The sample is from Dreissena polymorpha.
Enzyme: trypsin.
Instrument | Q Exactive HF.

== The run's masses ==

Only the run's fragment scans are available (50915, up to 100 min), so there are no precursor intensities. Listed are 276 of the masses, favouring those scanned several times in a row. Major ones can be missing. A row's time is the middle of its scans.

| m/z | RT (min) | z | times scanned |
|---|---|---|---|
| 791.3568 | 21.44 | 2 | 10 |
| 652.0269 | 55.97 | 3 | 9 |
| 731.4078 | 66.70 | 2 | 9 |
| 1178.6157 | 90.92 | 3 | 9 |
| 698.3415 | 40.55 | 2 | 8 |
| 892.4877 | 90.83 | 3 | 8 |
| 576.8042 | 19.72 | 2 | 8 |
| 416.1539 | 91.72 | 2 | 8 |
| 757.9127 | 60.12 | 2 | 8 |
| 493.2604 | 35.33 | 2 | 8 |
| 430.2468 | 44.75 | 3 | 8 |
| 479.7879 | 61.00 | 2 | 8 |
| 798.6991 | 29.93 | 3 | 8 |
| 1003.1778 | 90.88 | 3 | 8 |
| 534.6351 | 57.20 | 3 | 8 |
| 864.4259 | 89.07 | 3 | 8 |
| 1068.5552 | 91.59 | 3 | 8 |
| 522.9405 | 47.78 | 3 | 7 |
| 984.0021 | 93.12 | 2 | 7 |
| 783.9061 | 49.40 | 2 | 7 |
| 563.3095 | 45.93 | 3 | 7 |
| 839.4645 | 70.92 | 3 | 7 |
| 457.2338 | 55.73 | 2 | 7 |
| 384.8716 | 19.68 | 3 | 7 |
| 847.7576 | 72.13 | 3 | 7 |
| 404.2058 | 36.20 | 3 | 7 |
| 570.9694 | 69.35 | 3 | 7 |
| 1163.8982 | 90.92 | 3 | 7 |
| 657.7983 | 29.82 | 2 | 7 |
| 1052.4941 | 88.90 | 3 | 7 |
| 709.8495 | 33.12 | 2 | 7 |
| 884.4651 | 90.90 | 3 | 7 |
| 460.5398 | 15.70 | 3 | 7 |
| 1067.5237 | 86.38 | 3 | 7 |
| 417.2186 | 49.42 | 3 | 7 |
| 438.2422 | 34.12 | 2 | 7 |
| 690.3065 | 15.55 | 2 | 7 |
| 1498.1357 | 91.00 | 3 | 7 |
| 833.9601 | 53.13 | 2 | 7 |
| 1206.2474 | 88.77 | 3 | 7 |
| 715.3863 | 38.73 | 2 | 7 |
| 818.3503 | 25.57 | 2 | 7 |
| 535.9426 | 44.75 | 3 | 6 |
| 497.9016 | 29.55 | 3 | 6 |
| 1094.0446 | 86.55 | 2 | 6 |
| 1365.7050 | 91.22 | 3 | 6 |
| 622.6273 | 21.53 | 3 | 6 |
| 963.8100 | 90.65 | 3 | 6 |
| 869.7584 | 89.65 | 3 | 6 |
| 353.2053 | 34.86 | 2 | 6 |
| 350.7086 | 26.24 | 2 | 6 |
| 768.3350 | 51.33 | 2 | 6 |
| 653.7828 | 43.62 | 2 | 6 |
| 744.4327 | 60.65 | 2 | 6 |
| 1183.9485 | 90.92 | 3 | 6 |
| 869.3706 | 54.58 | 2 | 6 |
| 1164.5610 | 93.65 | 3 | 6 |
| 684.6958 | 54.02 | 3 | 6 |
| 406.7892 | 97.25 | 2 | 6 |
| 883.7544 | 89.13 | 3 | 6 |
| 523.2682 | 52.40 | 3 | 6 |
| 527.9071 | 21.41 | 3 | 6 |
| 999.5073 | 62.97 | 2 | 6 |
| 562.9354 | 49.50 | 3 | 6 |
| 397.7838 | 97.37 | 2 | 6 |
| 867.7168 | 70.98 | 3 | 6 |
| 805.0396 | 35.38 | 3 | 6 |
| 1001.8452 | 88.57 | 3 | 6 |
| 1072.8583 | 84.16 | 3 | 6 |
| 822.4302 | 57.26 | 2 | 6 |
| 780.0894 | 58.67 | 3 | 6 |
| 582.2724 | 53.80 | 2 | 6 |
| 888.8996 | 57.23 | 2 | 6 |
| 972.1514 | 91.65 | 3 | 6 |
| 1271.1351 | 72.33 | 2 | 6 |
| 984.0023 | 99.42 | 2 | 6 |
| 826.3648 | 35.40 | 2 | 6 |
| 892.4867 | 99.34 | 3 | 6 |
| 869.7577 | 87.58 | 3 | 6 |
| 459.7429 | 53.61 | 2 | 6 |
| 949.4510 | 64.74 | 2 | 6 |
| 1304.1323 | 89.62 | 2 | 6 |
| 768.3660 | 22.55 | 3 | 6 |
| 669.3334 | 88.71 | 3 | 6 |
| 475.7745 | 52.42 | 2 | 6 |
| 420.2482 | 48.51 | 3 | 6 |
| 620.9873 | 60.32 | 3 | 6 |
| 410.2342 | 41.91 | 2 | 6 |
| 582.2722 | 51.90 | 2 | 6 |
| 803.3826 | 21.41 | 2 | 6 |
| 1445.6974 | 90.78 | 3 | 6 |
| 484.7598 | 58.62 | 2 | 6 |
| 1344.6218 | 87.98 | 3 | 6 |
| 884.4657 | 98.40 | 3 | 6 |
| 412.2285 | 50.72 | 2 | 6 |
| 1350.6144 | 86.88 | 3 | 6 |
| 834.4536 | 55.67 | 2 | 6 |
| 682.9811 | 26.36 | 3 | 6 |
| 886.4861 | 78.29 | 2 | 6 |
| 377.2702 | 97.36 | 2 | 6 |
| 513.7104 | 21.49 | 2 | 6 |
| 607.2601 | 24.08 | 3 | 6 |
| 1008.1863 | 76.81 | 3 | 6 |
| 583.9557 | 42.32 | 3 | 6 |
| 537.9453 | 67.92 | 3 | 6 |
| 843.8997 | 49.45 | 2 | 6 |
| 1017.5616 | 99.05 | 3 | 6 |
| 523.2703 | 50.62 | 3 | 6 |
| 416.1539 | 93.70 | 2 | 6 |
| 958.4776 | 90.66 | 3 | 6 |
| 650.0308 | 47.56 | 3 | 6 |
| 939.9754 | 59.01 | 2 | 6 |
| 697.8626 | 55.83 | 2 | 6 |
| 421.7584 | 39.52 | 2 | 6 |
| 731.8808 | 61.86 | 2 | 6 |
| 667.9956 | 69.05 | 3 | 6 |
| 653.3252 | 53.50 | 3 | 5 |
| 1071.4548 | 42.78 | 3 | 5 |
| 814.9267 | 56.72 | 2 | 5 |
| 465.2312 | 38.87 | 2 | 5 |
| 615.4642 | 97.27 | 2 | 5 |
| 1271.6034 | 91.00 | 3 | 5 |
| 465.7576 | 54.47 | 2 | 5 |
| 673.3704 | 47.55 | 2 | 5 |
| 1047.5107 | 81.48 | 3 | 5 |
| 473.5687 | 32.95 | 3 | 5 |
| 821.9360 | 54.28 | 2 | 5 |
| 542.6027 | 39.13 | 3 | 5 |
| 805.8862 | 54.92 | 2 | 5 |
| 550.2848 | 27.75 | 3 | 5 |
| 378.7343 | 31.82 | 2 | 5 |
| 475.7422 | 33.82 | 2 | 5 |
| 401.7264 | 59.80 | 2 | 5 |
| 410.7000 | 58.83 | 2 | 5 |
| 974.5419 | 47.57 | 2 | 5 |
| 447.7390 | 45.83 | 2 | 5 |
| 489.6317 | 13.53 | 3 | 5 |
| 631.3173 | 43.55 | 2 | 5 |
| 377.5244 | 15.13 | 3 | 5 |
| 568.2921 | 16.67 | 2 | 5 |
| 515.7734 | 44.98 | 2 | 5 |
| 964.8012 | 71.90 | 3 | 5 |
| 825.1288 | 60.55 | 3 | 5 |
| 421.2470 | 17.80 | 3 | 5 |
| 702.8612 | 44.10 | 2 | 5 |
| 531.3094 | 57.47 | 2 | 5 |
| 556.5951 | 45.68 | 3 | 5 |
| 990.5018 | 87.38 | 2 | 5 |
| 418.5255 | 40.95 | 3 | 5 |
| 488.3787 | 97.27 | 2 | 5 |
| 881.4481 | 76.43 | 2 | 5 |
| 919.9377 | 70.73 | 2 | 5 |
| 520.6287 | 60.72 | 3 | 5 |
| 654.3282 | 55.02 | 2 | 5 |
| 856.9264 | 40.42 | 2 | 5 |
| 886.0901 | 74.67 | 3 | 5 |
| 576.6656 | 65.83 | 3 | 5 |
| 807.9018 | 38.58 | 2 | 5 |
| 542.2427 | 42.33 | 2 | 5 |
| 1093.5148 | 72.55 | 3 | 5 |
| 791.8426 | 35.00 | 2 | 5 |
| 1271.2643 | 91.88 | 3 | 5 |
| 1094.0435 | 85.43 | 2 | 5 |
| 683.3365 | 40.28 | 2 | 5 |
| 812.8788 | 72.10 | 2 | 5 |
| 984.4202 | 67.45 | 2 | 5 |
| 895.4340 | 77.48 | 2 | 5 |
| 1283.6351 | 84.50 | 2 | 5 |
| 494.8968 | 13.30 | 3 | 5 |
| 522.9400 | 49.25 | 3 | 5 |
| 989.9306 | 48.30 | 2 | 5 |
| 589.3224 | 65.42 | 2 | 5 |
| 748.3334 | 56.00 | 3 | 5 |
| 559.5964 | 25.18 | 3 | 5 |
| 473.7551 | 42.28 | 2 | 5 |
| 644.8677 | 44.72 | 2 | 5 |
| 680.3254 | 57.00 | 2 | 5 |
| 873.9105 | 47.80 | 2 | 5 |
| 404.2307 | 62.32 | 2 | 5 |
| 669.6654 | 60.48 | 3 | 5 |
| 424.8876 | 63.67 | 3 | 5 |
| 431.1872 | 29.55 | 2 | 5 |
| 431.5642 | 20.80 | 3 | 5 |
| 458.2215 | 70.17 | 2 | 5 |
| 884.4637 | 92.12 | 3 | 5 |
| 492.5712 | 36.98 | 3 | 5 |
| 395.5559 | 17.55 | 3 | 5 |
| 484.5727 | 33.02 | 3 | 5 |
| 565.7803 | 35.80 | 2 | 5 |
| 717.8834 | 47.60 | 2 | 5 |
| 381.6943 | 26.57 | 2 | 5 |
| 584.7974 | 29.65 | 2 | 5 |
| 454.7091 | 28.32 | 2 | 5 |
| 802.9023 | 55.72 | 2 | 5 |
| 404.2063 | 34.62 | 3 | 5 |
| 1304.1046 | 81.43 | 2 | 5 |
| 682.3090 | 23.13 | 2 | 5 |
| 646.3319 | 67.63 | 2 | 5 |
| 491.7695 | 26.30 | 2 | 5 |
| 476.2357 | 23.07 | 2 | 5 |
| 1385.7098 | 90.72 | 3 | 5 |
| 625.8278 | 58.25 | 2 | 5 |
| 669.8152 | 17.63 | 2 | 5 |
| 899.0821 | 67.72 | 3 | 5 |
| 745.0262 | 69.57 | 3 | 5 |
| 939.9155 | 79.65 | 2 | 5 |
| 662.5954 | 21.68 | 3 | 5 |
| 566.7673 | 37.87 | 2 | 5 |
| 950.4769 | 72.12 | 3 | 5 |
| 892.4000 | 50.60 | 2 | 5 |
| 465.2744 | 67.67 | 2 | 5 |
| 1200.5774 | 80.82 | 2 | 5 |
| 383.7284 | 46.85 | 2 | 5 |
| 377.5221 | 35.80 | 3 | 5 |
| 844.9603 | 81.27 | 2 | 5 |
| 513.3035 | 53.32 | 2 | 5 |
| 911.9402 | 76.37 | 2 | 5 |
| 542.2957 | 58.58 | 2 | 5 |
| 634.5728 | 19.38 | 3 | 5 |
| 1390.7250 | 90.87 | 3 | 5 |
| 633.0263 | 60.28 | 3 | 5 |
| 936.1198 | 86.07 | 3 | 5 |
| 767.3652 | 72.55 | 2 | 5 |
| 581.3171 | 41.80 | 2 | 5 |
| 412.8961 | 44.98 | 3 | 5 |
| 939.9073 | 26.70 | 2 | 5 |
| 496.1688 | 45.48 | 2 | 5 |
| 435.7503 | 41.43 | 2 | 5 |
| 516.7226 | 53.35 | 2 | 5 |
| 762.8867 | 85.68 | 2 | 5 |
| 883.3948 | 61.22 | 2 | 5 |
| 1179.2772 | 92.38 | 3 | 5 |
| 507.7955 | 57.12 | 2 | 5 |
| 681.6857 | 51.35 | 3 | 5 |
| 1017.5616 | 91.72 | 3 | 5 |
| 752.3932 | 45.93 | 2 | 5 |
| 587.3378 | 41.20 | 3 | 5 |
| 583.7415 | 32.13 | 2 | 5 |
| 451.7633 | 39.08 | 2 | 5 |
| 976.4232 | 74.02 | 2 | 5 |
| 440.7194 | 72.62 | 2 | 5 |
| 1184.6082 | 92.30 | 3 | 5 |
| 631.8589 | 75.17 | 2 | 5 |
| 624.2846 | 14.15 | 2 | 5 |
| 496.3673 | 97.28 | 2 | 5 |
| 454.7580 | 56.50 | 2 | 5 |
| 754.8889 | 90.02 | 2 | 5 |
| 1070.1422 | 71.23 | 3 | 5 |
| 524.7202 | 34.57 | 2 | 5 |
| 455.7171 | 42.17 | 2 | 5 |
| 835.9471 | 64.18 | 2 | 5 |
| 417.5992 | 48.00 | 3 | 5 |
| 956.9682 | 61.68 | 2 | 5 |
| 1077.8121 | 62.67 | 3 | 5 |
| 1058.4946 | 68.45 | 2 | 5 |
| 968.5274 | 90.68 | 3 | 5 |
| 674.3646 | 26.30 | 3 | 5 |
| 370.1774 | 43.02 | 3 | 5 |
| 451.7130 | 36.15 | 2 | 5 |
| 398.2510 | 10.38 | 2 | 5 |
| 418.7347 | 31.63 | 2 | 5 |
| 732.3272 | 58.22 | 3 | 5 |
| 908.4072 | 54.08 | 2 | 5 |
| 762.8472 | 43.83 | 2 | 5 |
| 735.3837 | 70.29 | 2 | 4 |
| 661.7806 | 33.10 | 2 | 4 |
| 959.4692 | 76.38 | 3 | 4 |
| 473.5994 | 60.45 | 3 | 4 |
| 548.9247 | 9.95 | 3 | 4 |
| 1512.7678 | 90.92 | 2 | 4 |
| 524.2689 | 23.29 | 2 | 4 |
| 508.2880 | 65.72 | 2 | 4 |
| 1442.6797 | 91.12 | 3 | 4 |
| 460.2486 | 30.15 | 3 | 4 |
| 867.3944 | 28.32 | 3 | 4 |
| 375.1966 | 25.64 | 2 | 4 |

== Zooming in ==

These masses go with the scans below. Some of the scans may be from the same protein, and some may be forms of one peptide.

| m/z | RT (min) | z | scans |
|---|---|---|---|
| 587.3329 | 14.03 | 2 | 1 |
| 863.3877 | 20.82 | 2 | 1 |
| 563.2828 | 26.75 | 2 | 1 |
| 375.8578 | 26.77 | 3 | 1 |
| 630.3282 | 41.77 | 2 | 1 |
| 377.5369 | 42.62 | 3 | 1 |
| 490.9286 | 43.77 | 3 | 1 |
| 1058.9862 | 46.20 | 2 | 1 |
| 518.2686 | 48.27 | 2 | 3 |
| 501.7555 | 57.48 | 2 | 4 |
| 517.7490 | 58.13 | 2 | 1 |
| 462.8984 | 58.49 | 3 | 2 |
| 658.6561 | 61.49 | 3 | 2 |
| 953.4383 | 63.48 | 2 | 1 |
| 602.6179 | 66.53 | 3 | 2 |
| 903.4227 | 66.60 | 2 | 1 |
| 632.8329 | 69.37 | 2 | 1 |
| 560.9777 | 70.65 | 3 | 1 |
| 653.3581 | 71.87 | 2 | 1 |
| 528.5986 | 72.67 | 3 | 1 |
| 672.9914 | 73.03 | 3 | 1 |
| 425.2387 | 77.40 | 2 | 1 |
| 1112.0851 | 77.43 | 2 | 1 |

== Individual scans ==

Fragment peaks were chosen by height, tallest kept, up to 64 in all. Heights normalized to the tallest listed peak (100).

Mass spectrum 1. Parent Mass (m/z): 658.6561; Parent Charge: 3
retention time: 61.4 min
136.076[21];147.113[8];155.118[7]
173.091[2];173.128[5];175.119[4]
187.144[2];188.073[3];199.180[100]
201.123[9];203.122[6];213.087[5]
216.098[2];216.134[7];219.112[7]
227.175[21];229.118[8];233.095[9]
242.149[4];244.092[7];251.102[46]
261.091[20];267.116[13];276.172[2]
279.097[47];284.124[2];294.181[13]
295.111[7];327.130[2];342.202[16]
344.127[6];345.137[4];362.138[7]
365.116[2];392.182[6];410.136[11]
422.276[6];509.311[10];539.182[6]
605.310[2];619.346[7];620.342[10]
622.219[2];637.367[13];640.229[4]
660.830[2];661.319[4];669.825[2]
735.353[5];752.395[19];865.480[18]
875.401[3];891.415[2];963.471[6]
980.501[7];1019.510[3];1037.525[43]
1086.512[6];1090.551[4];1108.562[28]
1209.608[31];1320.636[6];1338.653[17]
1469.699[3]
Fragment assignments: y1 = 147.113, y2 = 294.181, y3 = 422.276, y4 = 509.311, y5 = 637.367, y6 = 752.395, y7 = 865.480, y8 = 980.501, y9 = 1037.525, y10 = 1108.562, y11 = 1209.608, y11^2 = 605.310, y12 = 1338.653, y12^2 = 669.825, y13 = 1469.699, y13^2 = 735.353, b2 = 227.175, b3 = 342.202, y2-H2O = 276.172, y5-NH3 = 620.342, y8-NH3 = 963.471, y9-H2O = 1019.510, y10-H2O = 1090.551, y12-H2O = 1320.636, y12-H2O^2 = 660.830, y12-NH3^2 = 661.319, a2 = 199.180, int. TA = 173.091, int. ID-CO = 201.123, int. QS = 216.098, int. SK = 216.134, int. ID = 229.118, int. ME-CO = 233.095, int. DQ = 244.092, int. DY-CO = 251.102, int. ME = 261.091, int. YM-CO = 267.116, int. DY = 279.097, int. YM = 295.111, int. MET-H2O = 344.127, int. MET = 362.138, int. IDY = 392.182, int. DYM = 410.136, int. DYME = 539.182, immonium Y = 136.076
Best candidate: LIDYMETAGDIDQSKFK (confidence 99%)
From: Transcobalamin-like C-terminal domain-containing protein (DPMN_089122, A0A9D4KVD0)

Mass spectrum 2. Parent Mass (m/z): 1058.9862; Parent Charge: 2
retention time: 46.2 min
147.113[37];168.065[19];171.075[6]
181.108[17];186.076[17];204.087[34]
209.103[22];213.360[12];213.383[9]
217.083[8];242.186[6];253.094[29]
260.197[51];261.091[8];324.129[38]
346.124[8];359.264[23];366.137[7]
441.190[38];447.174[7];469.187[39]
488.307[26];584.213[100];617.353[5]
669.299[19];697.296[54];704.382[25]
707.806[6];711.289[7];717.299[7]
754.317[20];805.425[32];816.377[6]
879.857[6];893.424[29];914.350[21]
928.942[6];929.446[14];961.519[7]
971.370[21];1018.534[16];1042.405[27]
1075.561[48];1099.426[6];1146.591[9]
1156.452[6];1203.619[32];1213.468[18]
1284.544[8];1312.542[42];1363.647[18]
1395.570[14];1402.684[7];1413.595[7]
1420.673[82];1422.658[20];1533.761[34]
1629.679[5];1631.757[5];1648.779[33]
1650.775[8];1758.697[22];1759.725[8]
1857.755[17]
Fragment assignments: y1 = 147.113, y2 = 260.197, y6 = 704.382, y7 = 805.425, y9 = 961.519, y10 = 1018.534, b10 = 1099.426, b11 = 1156.452, b12 = 1213.468, b13 = 1312.542, b14 = 1413.595, b18 = 1857.755, y2-H2O = 242.186, b2-H2O = 171.075, b14-H2O = 1395.570, a13 = 1284.544
Best candidate: STSEAMEDFTGGVTETVDLK (confidence 55%)
From: Calpain catalytic domain-containing protein (DPMN_099114, A0A9D4LEW5), if the peptide is right

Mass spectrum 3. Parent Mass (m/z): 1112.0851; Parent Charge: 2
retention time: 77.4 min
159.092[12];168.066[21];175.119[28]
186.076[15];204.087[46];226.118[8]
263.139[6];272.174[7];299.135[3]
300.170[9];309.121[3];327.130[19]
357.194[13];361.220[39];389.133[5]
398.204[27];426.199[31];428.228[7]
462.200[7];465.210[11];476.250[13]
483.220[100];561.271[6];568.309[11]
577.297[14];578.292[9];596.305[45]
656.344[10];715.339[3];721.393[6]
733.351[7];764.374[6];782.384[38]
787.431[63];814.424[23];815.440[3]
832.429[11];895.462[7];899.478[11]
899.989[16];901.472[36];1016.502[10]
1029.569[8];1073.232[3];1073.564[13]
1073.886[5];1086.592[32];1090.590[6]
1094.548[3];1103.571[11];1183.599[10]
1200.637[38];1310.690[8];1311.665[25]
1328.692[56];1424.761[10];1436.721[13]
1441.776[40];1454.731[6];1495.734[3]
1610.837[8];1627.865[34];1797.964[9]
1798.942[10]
Fragment assignments: y1 = 175.119, y3 = 361.220, y4 = 476.250, y5 = 577.297, y7 = 787.431, y8 = 901.472, y9 = 1029.569, y10 = 1086.592, y11 = 1200.637, y12 = 1328.692, y13 = 1441.776, y13^2 = 721.393, y14 = 1627.865, y16 = 1797.964, y16^2 = 899.478, b4 = 327.130, b5 = 426.199, b6 = 483.220, b7 = 596.305, b8 = 782.384, b9 = 895.462, b14 = 1436.721, y11-NH3 = 1183.599, y12-H2O = 1310.690, y12-NH3 = 1311.665, y13-NH3 = 1424.761, y14-NH3 = 1610.837, b4-H2O = 309.121, b6-H2O = 465.210, b7-H2O = 578.292, b8-H2O = 764.374, b20-NH3^2 = 1016.502, a4 = 299.135, a5 = 398.204, a7 = 568.309, p-NH3^2 = 1103.571, int. LW-CO = 272.174, int. LW = 300.170, int. GLW = 357.194, int. WIQ = 428.228, immonium W = 159.092
Best candidate: (-17.03)-QGTGVGLWIQNGKNPLTDSVR (confidence 99%)
From: Uncharacterized protein (DPMN_165469, A0A9D4EVD6)

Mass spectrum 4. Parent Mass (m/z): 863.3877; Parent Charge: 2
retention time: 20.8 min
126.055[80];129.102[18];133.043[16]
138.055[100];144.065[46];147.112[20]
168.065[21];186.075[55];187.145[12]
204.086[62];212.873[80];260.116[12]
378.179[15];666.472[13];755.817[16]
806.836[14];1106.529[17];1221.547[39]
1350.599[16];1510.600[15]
Fragment assignments: y1 = 147.112, y3 = 378.179, y9 = 1106.529, y10 = 1221.547, y11 = 1350.599, y12 = 1510.600, y12^2 = 755.817, y1-H2O = 129.102, a2 = 187.145, immonium C(cam) = 133.043
Best candidate: LTC(+57.02)EDENVRTEC(+57.02)AK as its M+1 isotope (confidence 90%)
From: Proline iminopeptidase (DPMN_057837, A0A9D4HFD0)

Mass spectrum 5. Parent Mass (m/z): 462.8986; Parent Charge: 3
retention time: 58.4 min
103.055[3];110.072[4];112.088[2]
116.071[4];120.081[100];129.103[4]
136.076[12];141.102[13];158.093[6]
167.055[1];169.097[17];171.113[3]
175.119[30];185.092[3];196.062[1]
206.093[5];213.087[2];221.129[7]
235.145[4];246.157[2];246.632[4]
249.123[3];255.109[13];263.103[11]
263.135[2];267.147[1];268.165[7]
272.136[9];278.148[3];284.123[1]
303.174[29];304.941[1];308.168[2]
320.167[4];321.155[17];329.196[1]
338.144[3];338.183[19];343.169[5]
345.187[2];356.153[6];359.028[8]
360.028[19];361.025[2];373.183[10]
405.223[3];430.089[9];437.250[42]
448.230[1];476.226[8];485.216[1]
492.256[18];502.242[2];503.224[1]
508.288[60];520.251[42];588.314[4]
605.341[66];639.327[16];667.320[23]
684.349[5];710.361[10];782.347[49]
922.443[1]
Fragment assignments: y1 = 175.119, y2 = 338.183, y3 = 437.250, y4 = 508.288, y5 = 605.341, y5^2 = 303.174, b2 = 272.136, b3 = 373.183, b4 = 520.251, b5 = 667.320, b6 = 782.347, y1-NH3 = 158.093, y2-NH3 = 321.155, y5-NH3 = 588.314, b2-NH3 = 255.109, b3-NH3 = 356.153, b4-H2O = 502.242, b4-NH3 = 503.224, a3 = 345.187, a4 = 492.256, a5 = 639.327, int. PA-CO = 141.102, int. PA = 169.097, int. AV = 171.113, int. DP-CO = 185.092, int. DP = 213.087, int. TF-CO = 221.129, int. TF = 249.123, int. FD = 263.103, int. PAV = 268.165, int. DPA = 284.123, int. RTF = 405.223, immonium R-NH3 = 112.088, immonium F = 120.081, immonium Y = 136.076
Best candidate: DRTFFDPAVYR (confidence 99%)
From: Proline iminopeptidase (DPMN_057837, A0A9D4HFD0)

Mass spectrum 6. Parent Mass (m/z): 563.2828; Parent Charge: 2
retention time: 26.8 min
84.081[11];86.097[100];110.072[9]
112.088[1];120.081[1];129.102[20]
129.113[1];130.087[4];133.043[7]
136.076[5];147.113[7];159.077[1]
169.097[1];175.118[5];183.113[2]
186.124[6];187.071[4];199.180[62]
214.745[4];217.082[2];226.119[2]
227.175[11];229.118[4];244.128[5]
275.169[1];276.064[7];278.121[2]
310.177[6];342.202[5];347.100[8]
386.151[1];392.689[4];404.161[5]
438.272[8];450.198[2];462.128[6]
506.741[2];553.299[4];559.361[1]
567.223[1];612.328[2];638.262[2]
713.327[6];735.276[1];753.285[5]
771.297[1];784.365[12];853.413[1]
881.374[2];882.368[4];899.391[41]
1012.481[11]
Fragment assignments: y1 = 147.113, y2 = 310.177, y3 = 438.272, y4 = 553.299, y5 = 713.327, y6 = 784.365, y6^2 = 392.689, y7 = 899.391, y7^2 = 450.198, y8 = 1012.481, y8^2 = 506.741, b2 = 227.175, b3 = 342.202, y1-H2O = 129.102, y1-NH3 = 130.087, y7-H2O = 881.374, y7-NH3 = 882.368, a2 = 199.180, int. DA-CO = 159.077, int. DA = 187.071, int. LD = 229.118, int. DK = 244.128, int. C(+57.02)D = 276.064, int. DAC(+57.02) = 347.100, int. C(+57.02)DK = 404.161, int. DAC(+57.02)D = 462.128, int. C(+57.02)DKY = 567.223, immonium K-NH3 = 84.081, immonium L/I = 86.097, immonium C(cam) = 133.043, immonium Y = 136.076
Best candidate: LLDAC(+57.02)DKYK (confidence 99%)
From: Proline iminopeptidase (DPMN_057837, A0A9D4HFD0)

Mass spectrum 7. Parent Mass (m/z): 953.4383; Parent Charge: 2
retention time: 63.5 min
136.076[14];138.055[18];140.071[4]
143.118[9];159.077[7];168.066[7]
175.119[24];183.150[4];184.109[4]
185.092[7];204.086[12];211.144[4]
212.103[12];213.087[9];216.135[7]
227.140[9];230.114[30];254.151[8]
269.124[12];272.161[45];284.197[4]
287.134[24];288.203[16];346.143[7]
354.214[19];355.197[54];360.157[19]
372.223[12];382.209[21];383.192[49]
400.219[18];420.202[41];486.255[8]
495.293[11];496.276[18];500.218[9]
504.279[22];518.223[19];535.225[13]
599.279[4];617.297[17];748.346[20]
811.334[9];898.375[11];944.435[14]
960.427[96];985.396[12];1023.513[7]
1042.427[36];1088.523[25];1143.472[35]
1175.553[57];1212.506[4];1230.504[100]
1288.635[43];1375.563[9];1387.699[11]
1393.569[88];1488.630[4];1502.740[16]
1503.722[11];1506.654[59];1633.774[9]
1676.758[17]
Fragment assignments: y1 = 175.119, y3 = 420.202, y4 = 535.225, y6 = 811.334, y7 = 898.375, y8 = 985.396, y9 = 1042.427, y10 = 1143.472, y11 = 1230.504, y12 = 1393.569, y13 = 1506.654, y15 = 1676.758, b2 = 230.114, b3 = 287.134, b4 = 400.219, y12-H2O = 1375.563, y13-H2O = 1488.630, b2-H2O = 212.103, b2-NH3 = 213.087, b3-H2O = 269.124, b4-H2O = 382.209, b4-NH3 = 383.192, b5-H2O = 495.293, b5-NH3 = 496.276, a4 = 372.223, p-H2O^2 = 944.435, int. TG = 159.077, int. TGI-H2O = 254.151, int. TGI = 272.161, int. GIL = 284.197, immonium Y = 136.076
Best candidate: QTGILYSTGSSFEDMNR (confidence 75%)

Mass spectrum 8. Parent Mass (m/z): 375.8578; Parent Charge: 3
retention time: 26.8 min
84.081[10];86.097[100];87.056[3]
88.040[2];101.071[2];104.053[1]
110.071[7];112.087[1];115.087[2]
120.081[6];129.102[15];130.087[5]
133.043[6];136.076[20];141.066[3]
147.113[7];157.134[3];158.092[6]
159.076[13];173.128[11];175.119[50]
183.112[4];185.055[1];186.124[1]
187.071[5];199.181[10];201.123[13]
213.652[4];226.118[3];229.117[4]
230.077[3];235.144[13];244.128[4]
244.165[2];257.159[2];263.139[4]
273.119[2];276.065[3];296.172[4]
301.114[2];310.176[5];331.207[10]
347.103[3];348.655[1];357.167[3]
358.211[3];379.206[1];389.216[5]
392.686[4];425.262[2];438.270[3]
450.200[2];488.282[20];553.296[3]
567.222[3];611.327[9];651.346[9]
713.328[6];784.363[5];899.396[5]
Same neutral mass as scan 6, at another charge and at about the same time. The peaks in common include that scan's y2, y3, y4, y5, y6, y6^2, y7 and y7^2.
Fragment assignments: y1 = 147.113, y2 = 310.176, y3 = 438.270, y4 = 553.296, y5 = 713.328, y5^2 = 357.167, y6 = 784.363, y6^2 = 392.686, y7 = 899.396, y7^2 = 450.200, y1-H2O = 129.102, y1-NH3 = 130.087, y5-NH3^2 = 348.655, a2 = 199.181, int. DAC(+57.02) = 347.103, int. C(+57.02)DKY = 567.222, immonium K-NH3 = 84.081, immonium L/I = 86.097, immonium D = 88.040, immonium C(cam) = 133.043, immonium Y = 136.076
Best candidate: LLDAC(+57.02)DKYK (confidence 99%)
From: Proline iminopeptidase (DPMN_057837, A0A9D4HFD0)

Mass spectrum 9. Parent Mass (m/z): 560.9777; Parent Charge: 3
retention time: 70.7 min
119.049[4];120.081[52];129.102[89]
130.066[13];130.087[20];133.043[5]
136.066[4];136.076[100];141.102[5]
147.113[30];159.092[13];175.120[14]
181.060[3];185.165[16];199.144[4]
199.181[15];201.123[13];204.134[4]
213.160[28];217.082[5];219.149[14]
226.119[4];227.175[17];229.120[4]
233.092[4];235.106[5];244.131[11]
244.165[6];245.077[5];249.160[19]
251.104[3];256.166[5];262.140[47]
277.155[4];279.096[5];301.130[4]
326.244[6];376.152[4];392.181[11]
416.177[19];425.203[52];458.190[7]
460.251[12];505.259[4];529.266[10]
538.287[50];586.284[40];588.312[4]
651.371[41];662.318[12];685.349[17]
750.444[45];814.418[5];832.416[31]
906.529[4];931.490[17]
Fragment assignments: y1 = 147.113, y2 = 262.140, y3 = 425.203, y4 = 538.287, y5 = 651.371, y6 = 750.444, y8 = 906.529, b6 = 662.318, b8 = 832.416, b9 = 931.490, y1-H2O = 129.102, y1-NH3 = 130.087, y2-H2O = 244.131, b8-H2O = 814.418, a2 = 219.149, int. VL-CO = 185.165, int. VV = 199.144, int. LL-CO = 199.181, int. DL-CO = 201.123, int. VL = 213.160, int. LL = 227.175, int. DL = 229.120, int. LY-CO = 249.160, int. YD-CO = 251.104, int. GVV = 256.166, int. LY = 277.155, int. YD = 279.096, int. VLL = 326.244, int. LYD = 392.181, int. KN(+0.98)GD = 416.177, immonium F = 120.081, immonium Y = 136.076
Best candidate: FVKN(+0.98)GDLGVVLLYDK (confidence 90%)
From: Uncharacterized protein (DPMN_165469, A0A9D4EVD6)

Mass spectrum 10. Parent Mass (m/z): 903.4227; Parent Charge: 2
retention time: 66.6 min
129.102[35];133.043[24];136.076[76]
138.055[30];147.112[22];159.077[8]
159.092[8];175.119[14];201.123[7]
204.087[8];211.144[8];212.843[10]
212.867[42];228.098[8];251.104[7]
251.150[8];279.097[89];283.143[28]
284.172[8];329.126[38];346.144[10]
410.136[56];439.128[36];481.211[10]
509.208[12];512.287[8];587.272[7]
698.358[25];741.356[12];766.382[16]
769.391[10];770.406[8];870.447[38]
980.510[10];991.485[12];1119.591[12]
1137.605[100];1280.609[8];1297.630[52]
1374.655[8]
Fragment assignments: y1 = 147.112, y2 = 284.172, y4 = 512.287, y5 = 698.358, y6 = 769.391, y7 = 870.447, y10 = 1137.605, y11 = 1297.630, b2 = 279.097, b3 = 410.136, b4 = 509.208, y1-H2O = 129.102, y10-H2O = 1119.591, y11-NH3 = 1280.609, a2 = 251.104, a4 = 481.211, int. VT = 201.123, int. LH = 251.150, int. C(+57.02)PA = 329.126, int. DMV = 346.144, immonium C(cam) = 133.043, immonium Y = 136.076, immonium W = 159.092
Best candidate: YDMVC(+57.02)PAVTAWDLHK (confidence 99%)
From: Proline iminopeptidase (DPMN_057837, A0A9D4HFD0)

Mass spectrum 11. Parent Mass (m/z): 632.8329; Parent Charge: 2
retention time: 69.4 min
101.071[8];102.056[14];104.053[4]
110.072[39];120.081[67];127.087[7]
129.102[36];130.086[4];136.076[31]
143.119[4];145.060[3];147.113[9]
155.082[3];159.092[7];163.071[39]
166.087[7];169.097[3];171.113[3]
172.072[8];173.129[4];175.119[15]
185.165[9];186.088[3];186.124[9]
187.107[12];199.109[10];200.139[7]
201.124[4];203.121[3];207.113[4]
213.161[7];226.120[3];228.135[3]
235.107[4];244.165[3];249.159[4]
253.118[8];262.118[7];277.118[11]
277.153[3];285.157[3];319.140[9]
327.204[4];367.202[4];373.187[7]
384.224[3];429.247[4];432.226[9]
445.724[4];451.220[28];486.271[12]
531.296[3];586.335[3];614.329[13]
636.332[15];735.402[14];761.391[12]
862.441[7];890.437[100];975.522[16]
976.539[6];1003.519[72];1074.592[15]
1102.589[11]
Fragment assignments: y2 = 163.071, b2 = 145.060, b6 = 614.329, b7 = 761.391, b8 = 890.437, b8^2 = 445.724, b9 = 1003.519, b10 = 1102.589, a8 = 862.441, a9 = 975.522, a10 = 1074.592, immonium E = 102.056, immonium F = 120.081
Best candidate: SGDRVVFELVSG (confidence 98%)
From: a variant or close relative of Transcobalamin-like C-terminal domain-containing protein (DPMN_089122, A0A9D4KVD0)

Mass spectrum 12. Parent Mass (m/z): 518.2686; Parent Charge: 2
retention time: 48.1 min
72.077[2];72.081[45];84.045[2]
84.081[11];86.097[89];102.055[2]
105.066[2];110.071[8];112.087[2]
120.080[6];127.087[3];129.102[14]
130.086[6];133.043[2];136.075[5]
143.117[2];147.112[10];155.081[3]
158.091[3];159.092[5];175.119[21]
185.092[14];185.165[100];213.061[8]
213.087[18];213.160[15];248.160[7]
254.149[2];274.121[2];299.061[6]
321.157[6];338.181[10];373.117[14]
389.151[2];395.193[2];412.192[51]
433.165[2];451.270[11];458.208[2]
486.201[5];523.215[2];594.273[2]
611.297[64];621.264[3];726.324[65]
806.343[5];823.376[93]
Fragment assignments: y1 = 175.119, y2 = 338.181, y3 = 451.270, y4 = 611.297, y5 = 726.324, y6 = 823.376, y6^2 = 412.192, b2 = 213.160, y1-NH3 = 158.091, y2-NH3 = 321.157, y4-NH3 = 594.273, y6-NH3 = 806.343, a2 = 185.165, int. PD-CO = 185.092, int. PD = 213.087, int. C(+57.02)L = 274.121, int. PDC(+57.02) = 373.117, int. DC(+57.02)L = 389.151, int. IPDC(+57.02) = 486.201, immonium V = 72.081, immonium L/I = 86.097, immonium R-NH3 = 112.087, immonium C(cam) = 133.043, immonium Y = 136.075
Best candidate: VIPDC(+57.02)LYR (confidence 99%)
From: Uncharacterized protein (DPMN_165469, A0A9D4EVD6)

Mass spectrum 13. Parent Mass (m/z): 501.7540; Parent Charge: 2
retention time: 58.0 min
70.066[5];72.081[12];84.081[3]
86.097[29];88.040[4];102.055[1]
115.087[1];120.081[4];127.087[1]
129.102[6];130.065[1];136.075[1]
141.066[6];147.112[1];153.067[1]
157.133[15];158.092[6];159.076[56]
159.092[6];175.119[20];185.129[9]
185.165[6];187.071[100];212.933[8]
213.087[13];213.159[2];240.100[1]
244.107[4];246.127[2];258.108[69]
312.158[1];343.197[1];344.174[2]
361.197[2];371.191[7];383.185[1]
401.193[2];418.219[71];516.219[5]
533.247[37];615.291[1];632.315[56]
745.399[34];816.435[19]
Fragment assignments: y1 = 175.119, y2 = 361.197, y3 = 418.219, y4 = 533.247, y5 = 632.315, y6 = 745.399, y7 = 816.435, b2 = 187.071, b3 = 258.108, b4 = 371.191, y1-NH3 = 158.092, y2-NH3 = 344.174, y3-NH3 = 401.193, y4-NH3 = 516.219, y5-NH3 = 615.291, b3-H2O = 240.100, a1 = 88.040, a2 = 159.076, a4 = 343.197, int. AL-CO = 157.133, int. AL = 185.129, int. LV-CO = 185.165, int. LV = 213.159, int. GW = 244.107, immonium V = 72.081, immonium L/I = 86.097, immonium W = 159.092
Best candidate: DAALVDGWR (confidence 99%)
From: Uncharacterized protein (DPMN_165469, A0A9D4EVD6)

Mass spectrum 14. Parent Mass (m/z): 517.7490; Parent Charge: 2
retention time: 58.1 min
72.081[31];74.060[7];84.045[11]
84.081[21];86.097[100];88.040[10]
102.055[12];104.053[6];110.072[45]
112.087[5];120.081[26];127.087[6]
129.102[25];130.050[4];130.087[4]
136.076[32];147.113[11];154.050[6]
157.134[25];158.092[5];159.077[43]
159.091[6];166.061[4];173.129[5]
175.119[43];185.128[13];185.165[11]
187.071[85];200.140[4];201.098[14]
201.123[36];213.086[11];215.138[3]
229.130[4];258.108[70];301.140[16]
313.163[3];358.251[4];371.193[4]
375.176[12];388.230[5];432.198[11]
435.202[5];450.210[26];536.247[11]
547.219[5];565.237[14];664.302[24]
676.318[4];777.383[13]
Compared with scan 13, the neutral mass is about 31.99 Da heavier. Shared peaks include scan 13's b2, b3, b4 and y1. Moved by the same mass: that scan's y3 to 450.210, y4 to 565.237, y5 to 664.302, y6 to 777.383.
Fragment assignments: y1 = 175.119, y3 = 450.210, y4 = 565.237, y5 = 664.302, y6 = 777.383, b2 = 187.071, b3 = 258.108, b4 = 371.193, y1-NH3 = 158.092, y2-H2O = 375.176, y3-H2O = 432.198, a1 = 88.040, a2 = 159.077, int. AL-CO = 157.134, int. AL = 185.128, immonium V = 72.081, immonium L/I = 86.097, immonium R-NH3 = 112.087, immonium W = 159.091
Best candidate: DAALVDGW(+31.99)R (confidence 90%)
From: Uncharacterized protein (DPMN_165469, A0A9D4EVD6)

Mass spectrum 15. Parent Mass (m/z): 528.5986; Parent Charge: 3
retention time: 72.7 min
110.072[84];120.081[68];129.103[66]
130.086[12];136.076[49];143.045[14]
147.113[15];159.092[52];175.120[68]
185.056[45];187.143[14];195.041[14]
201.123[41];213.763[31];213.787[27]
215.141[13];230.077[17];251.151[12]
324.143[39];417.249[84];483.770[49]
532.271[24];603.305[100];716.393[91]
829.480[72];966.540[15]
Fragment assignments: y1 = 175.120, y3 = 417.249, y4 = 532.271, y5 = 603.305, y6 = 716.393, y7 = 829.480, y8 = 966.540, y8^2 = 483.770, b2 = 230.077, int. HL = 251.151, int. WH = 324.143, immonium H = 110.072, immonium W = 159.092
Best candidate: DNTTWHLIADIER (confidence 99%)
From: Proline iminopeptidase (DPMN_057837, A0A9D4HFD0)

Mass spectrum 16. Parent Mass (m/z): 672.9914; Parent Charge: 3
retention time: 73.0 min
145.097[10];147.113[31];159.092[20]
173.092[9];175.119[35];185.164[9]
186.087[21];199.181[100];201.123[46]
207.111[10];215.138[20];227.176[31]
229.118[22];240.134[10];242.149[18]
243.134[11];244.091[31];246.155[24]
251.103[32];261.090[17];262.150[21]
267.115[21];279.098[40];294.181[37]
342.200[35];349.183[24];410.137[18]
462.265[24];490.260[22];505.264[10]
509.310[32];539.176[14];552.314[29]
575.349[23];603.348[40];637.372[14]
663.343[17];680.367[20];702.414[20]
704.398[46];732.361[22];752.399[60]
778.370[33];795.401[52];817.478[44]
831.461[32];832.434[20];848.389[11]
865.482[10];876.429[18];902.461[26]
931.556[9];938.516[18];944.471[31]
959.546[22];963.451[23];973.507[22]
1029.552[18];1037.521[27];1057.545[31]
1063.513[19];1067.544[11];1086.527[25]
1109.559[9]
Fragment assignments: no assignments
Best candidate: none found

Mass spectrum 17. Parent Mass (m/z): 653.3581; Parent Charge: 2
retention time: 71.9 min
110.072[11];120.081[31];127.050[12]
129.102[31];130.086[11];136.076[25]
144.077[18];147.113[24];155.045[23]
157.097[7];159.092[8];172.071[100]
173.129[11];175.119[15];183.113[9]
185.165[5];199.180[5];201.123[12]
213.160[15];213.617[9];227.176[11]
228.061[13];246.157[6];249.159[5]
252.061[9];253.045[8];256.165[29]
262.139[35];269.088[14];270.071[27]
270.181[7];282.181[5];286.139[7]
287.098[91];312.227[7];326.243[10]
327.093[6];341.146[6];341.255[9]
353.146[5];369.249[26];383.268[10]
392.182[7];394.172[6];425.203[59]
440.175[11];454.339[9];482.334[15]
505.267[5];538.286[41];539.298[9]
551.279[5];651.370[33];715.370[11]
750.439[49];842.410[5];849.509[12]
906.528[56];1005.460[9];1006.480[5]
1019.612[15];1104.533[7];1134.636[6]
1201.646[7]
Compared with scan 9, this peptide measures about 375.21 Da lighter. Shared peaks include that scan's y1, y2, y3, y4, y5, y6 and y8.
Fragment assignments: y1 = 147.113, y2 = 262.139, y3 = 425.203, y4 = 538.286, y5 = 651.370, y6 = 750.439, y7 = 849.509, y8 = 906.528, y9 = 1019.612, y10 = 1134.636, b2 = 172.071, b3 = 287.098, y1-H2O = 129.102, y1-NH3 = 130.086, b2-NH3 = 155.045, b3-H2O = 269.088, b3-NH3 = 270.071, b5-NH3 = 440.175, a2 = 144.077, int. GV = 157.097, int. VL-CO = 185.165, int. LL-CO = 199.180, int. VL = 213.160, int. LL = 227.176, int. GVV = 256.165, int. LGV = 270.181, int. GDL = 286.139, int. VVL = 312.227, int. VLL = 326.243, int. LGVV = 369.249, int. LYD = 392.182, int. LLYD = 505.267, immonium Y = 136.076
Best candidate: NGDLGVVLLYDK (confidence 99%)
From: Uncharacterized protein (DPMN_165469, A0A9D4EVD6)

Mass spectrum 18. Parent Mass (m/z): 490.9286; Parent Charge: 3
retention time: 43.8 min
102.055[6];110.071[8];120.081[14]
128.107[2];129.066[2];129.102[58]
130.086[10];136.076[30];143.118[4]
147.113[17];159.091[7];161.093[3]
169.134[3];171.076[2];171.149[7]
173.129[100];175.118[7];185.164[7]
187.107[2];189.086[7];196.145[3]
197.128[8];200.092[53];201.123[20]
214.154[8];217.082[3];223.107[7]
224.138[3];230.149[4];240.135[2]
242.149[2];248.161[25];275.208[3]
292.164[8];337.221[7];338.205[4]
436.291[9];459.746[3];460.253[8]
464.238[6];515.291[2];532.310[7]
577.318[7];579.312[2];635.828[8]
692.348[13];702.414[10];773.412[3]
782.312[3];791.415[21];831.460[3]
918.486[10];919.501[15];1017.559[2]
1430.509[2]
Fragment assignments: y1 = 147.113, y5 = 532.310, y6 = 692.348, y7 = 791.415, y8 = 919.501, y8^2 = 460.253, y11^2 = 635.828, b2 = 201.123, y1-H2O = 129.102, y1-NH3 = 130.086, y5-NH3 = 515.291, y7-H2O = 773.412, a2 = 173.129, immonium Y = 136.076
Best candidate: SLTYSKVC(+57.02)QSAVK (confidence 80%)
From: Uncharacterized protein (DPMN_010626, A0A9D4N2H8), if the peptide is right

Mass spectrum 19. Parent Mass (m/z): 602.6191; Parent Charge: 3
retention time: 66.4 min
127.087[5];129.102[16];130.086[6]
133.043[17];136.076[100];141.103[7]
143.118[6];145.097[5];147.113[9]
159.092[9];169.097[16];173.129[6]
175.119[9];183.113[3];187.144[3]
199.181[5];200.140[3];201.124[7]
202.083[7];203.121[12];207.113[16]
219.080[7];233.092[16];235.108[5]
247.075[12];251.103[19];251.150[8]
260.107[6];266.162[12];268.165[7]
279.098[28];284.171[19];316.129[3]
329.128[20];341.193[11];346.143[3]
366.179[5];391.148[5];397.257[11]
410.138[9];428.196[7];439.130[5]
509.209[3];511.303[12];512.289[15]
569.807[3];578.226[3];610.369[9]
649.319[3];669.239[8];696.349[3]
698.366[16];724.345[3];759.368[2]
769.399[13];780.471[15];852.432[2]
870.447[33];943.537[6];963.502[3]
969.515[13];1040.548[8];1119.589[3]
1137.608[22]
Same neutral mass as scan 10, at another charge and at about the same time. Recurring here: scan 10's b4, y1, y2, y4, y5, y6, y7 and y10.
Fragment assignments: y1 = 147.113, y2 = 284.171, y3 = 397.257, y4 = 512.289, y5 = 698.366, y6 = 769.399, y7 = 870.447, y8 = 969.515, y9 = 1040.548, y10 = 1137.608, y11^2 = 649.319, b2 = 279.098, b3 = 410.138, b4 = 509.209, b5 = 669.239, y1-H2O = 129.102, y1-NH3 = 130.086, y2-H2O = 266.162, y7-H2O = 852.432, y10-H2O = 1119.589, a2 = 251.103, int. PA-CO = 141.103, int. PA = 169.097, int. VT-CO = 173.129, int. VT-H2O = 183.113, int. VT = 201.124, int. DM-CO = 219.080, int. DM = 247.075, int. LH = 251.150, int. VC(+57.02) = 260.107, int. PAV = 268.165, int. C(+57.02)PA = 329.128, int. DMV = 346.143, int. DLH = 366.179, int. MVC(+57.02) = 391.148, int. VC(+57.02)PA = 428.196, immonium C(cam) = 133.043, immonium Y = 136.076, immonium W = 159.092
Best candidate: YDMVC(+57.02)PAVTAWDLHK (confidence 99%)
From: Proline iminopeptidase (DPMN_057837, A0A9D4HFD0)

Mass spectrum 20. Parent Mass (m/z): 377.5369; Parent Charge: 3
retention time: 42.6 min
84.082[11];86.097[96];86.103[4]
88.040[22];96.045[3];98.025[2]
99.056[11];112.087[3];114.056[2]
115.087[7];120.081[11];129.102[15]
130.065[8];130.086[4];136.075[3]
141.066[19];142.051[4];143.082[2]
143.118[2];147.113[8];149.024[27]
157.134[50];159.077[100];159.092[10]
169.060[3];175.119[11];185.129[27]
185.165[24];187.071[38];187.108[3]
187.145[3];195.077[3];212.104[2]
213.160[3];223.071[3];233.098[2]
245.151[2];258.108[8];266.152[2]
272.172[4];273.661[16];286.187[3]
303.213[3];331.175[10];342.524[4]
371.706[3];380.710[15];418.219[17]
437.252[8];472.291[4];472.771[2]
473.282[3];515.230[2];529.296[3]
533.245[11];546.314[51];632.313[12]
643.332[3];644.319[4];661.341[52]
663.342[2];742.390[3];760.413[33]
Relative to scan 13, the neutral mass is about 128.10 Da heavier. Shared peaks include that scan's b2 and b3. Moved by the same mass: scan 13's y1 to 303.213 (y2 here), y3 to 546.314 (y4 here), y4 to 661.341 (y5 here), y5 to 760.413 (y6 here).
Fragment assignments: y1 = 147.113, y2 = 303.213, y3^2 = 245.151, y4 = 546.314, y4^2 = 273.661, y5 = 661.341, y5^2 = 331.175, y6 = 760.413, y6^2 = 380.710, y7^2 = 437.252, y8^2 = 472.771, b2 = 187.071, b3 = 258.108, y1-H2O = 129.102, y1-NH3 = 130.086, y2-NH3 = 286.187, y5-H2O = 643.332, y5-NH3 = 644.319, y6-H2O^2 = 371.706, b2-H2O = 169.060, a1 = 88.040, a2 = 159.077, int. AA-CO = 115.087, int. AA = 143.082, int. AL-CO = 157.134, int. AL = 185.129, int. LV-CO = 185.165, int. LV = 213.160, immonium K-NH3 = 84.082, immonium L/I = 86.097, immonium R-NH3 = 112.087, immonium W = 159.092
Best candidate: DAALVDGWRK (confidence 99%)
From: Uncharacterized protein (DPMN_165469, A0A9D4EVD6)

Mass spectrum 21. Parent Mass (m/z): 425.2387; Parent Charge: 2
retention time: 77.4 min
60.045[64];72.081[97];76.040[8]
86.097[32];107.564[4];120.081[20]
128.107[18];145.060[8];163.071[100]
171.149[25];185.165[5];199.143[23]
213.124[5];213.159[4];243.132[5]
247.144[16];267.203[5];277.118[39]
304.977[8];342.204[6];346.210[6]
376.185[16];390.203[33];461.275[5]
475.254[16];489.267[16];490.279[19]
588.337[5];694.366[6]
Relative to scan 11, the neutral mass is about 415.19 Da lighter. Shared peaks include that scan's y2. Shifted by that mass: scan 11's b6 to 199.143 (b2 here), b7 to 346.210 (b3 here), b8 to 475.254 (b4 here), b9 to 588.337 (b5 here).
Fragment assignments: y1 = 76.040, y2 = 163.071, b2 = 199.143, b3 = 346.210, b4 = 475.254, b5 = 588.337, y2-H2O = 145.060, a2 = 171.149, int. LV-CO = 185.165, int. LV = 213.159, int. EL = 243.132, int. VF = 247.144, int. FE = 277.118, int. VFE = 376.185, int. FEL = 390.203, int. VFEL = 489.267, immonium S = 60.045, immonium V = 72.081, immonium L/I = 86.097, immonium F = 120.081
Best candidate: VVFELVSG (confidence 99%)
From: Transcobalamin-like C-terminal domain-containing protein (DPMN_089122, A0A9D4KVD0)

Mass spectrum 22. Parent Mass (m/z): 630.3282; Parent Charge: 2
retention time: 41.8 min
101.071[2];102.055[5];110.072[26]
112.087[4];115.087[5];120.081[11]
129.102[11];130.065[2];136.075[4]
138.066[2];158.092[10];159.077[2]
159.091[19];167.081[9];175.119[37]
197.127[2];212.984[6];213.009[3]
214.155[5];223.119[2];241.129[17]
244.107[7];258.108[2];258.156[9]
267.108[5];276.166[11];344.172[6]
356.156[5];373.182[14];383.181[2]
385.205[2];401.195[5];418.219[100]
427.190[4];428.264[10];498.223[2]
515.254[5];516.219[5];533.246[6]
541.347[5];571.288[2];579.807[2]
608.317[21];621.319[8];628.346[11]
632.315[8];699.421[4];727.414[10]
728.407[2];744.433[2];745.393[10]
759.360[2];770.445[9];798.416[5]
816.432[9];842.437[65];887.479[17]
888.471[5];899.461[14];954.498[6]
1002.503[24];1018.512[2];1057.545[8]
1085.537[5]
Against scan 13, the neutral mass is about 257.15 Da heavier. Shared peaks include scan 13's y1, y3, y4, y5, y6 and y7. Moved by the same mass: that scan's b3 to 515.254 (b5 here), b4 to 628.346 (b6 here).
Fragment assignments: y1 = 175.119, y3 = 418.219, y4 = 533.246, y5 = 632.315, y6 = 745.393, y7 = 816.432, y8 = 887.479, y9 = 1002.503, y10^2 = 579.807, b2 = 258.156, b3 = 373.182, b5 = 515.254, b6 = 628.346, b7 = 727.414, b8 = 842.437, b9 = 899.461, b10 = 1085.537, y1-NH3 = 158.092, y2-NH3 = 344.172, y3-NH3 = 401.195, y4-NH3 = 516.219, y7-H2O = 798.416, y10-NH3^2 = 571.288, b2-NH3 = 241.129, b3-NH3 = 356.156, b4-NH3 = 427.190, b5-NH3 = 498.223, a10 = 1057.545, p-H2O^2 = 621.319, int. GW = 244.107, int. DAA = 258.108, int. LVDG = 385.205, immonium R-NH3 = 112.087, immonium W = 159.091
Best candidate: TRDAALVDGWR (confidence 99%)
From: Uncharacterized protein (DPMN_165469, A0A9D4EVD6)

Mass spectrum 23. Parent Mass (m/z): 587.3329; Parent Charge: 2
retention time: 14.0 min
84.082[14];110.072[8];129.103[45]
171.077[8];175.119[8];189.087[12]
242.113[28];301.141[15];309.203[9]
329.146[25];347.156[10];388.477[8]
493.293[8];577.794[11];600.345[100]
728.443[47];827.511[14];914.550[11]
Fragment assignments: y1 = 175.119, y5 = 600.345, y6 = 728.443, y7 = 827.511, y8 = 914.550, y9^2 = 493.293, b2 = 189.087, b4 = 347.156, b2-H2O = 171.077, b3-H2O = 242.113, b4-H2O = 329.146, immonium K-NH3 = 84.082
Best candidate: STASVKPVTQR (confidence 99%)
From: Calpain catalytic domain-containing protein (DPMN_099114, A0A9D4LEW5)

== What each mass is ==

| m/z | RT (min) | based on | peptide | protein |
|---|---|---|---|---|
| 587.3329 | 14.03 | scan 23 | STASVKPVTQR | Calpain catalytic domain-containing protein (A0A9D4LEW5) |
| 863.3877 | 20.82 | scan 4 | LTC(+57.02)EDENVRTEC(+57.02)AK as its M+1 isotope | Proline iminopeptidase (A0A9D4HFD0) |
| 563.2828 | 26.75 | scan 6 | LLDAC(+57.02)DKYK | Proline iminopeptidase (A0A9D4HFD0) |
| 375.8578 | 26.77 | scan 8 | LLDAC(+57.02)DKYK | Proline iminopeptidase (A0A9D4HFD0) |
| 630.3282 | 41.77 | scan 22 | TRDAALVDGWR | Uncharacterized protein (A0A9D4EVD6) |
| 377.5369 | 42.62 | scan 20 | DAALVDGWRK | Uncharacterized protein (A0A9D4EVD6) |
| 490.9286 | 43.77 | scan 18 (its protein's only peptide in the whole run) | SLTYSKVC(+57.02)QSAVK (uncertain) | Uncharacterized protein (A0A9D4N2H8), if the peptide is right (rests on one peptide) |
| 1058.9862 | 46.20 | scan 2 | STSEAMEDFTGGVTETVDLK (uncertain) | Calpain catalytic domain-containing protein (A0A9D4LEW5), if the peptide is right |
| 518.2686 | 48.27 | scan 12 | VIPDC(+57.02)LYR | Uncharacterized protein (A0A9D4EVD6) |
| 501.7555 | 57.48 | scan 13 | DAALVDGWR | Uncharacterized protein (A0A9D4EVD6) |
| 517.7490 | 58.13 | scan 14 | DAALVDGW(+31.99)R | Uncharacterized protein (A0A9D4EVD6) |
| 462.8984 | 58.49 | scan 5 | DRTFFDPAVYR | Proline iminopeptidase (A0A9D4HFD0) |
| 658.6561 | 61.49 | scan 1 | LIDYMETAGDIDQSKFK | Transcobalamin-like C-terminal domain-containing protein (A0A9D4KVD0) |
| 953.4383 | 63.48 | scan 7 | QTGILYSTGSSFEDMNR (uncertain) | - |
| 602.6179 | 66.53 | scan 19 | YDMVC(+57.02)PAVTAWDLHK | Proline iminopeptidase (A0A9D4HFD0) |
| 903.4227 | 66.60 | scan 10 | YDMVC(+57.02)PAVTAWDLHK | Proline iminopeptidase (A0A9D4HFD0) |
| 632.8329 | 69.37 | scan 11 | SGDRVVFELVSG | a variant or close relative of Transcobalamin-like C-terminal domain-containing protein (A0A9D4KVD0) |
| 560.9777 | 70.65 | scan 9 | FVKN(+0.98)GDLGVVLLYDK | Uncharacterized protein (A0A9D4EVD6) |
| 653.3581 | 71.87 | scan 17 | NGDLGVVLLYDK | Uncharacterized protein (A0A9D4EVD6) |
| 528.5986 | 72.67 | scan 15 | DNTTWHLIADIER | Proline iminopeptidase (A0A9D4HFD0) |
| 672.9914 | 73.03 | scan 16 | not assigned | - |
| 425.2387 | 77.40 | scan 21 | VVFELVSG | Transcobalamin-like C-terminal domain-containing protein (A0A9D4KVD0) |
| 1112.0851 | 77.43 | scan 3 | (-17.03)-QGTGVGLWIQNGKNPLTDSVR | Uncharacterized protein (A0A9D4EVD6) |

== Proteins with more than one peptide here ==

- Scans 1, 11 and 21: 3 peptides of Transcobalamin-like C-terminal domain-containing protein (DPMN_089122, A0A9D4KVD0) or of its close relatives.
- Scans 3, 9, 12, 13, 14, 17, 20 and 22: 7 peptides of Uncharacterized protein (DPMN_165469, A0A9D4EVD6). These scans cover residues 51-62, 79-93, 162-182 and 264-271 of its 291 residues.
- Scans 4, 5, 6, 8, 10, 15 and 19: 5 peptides of Proline iminopeptidase (DPMN_057837, A0A9D4HFD0). These scans cover residues 82-92, 112-124, 212-225, 295-309 and 335-343 of its 345 residues.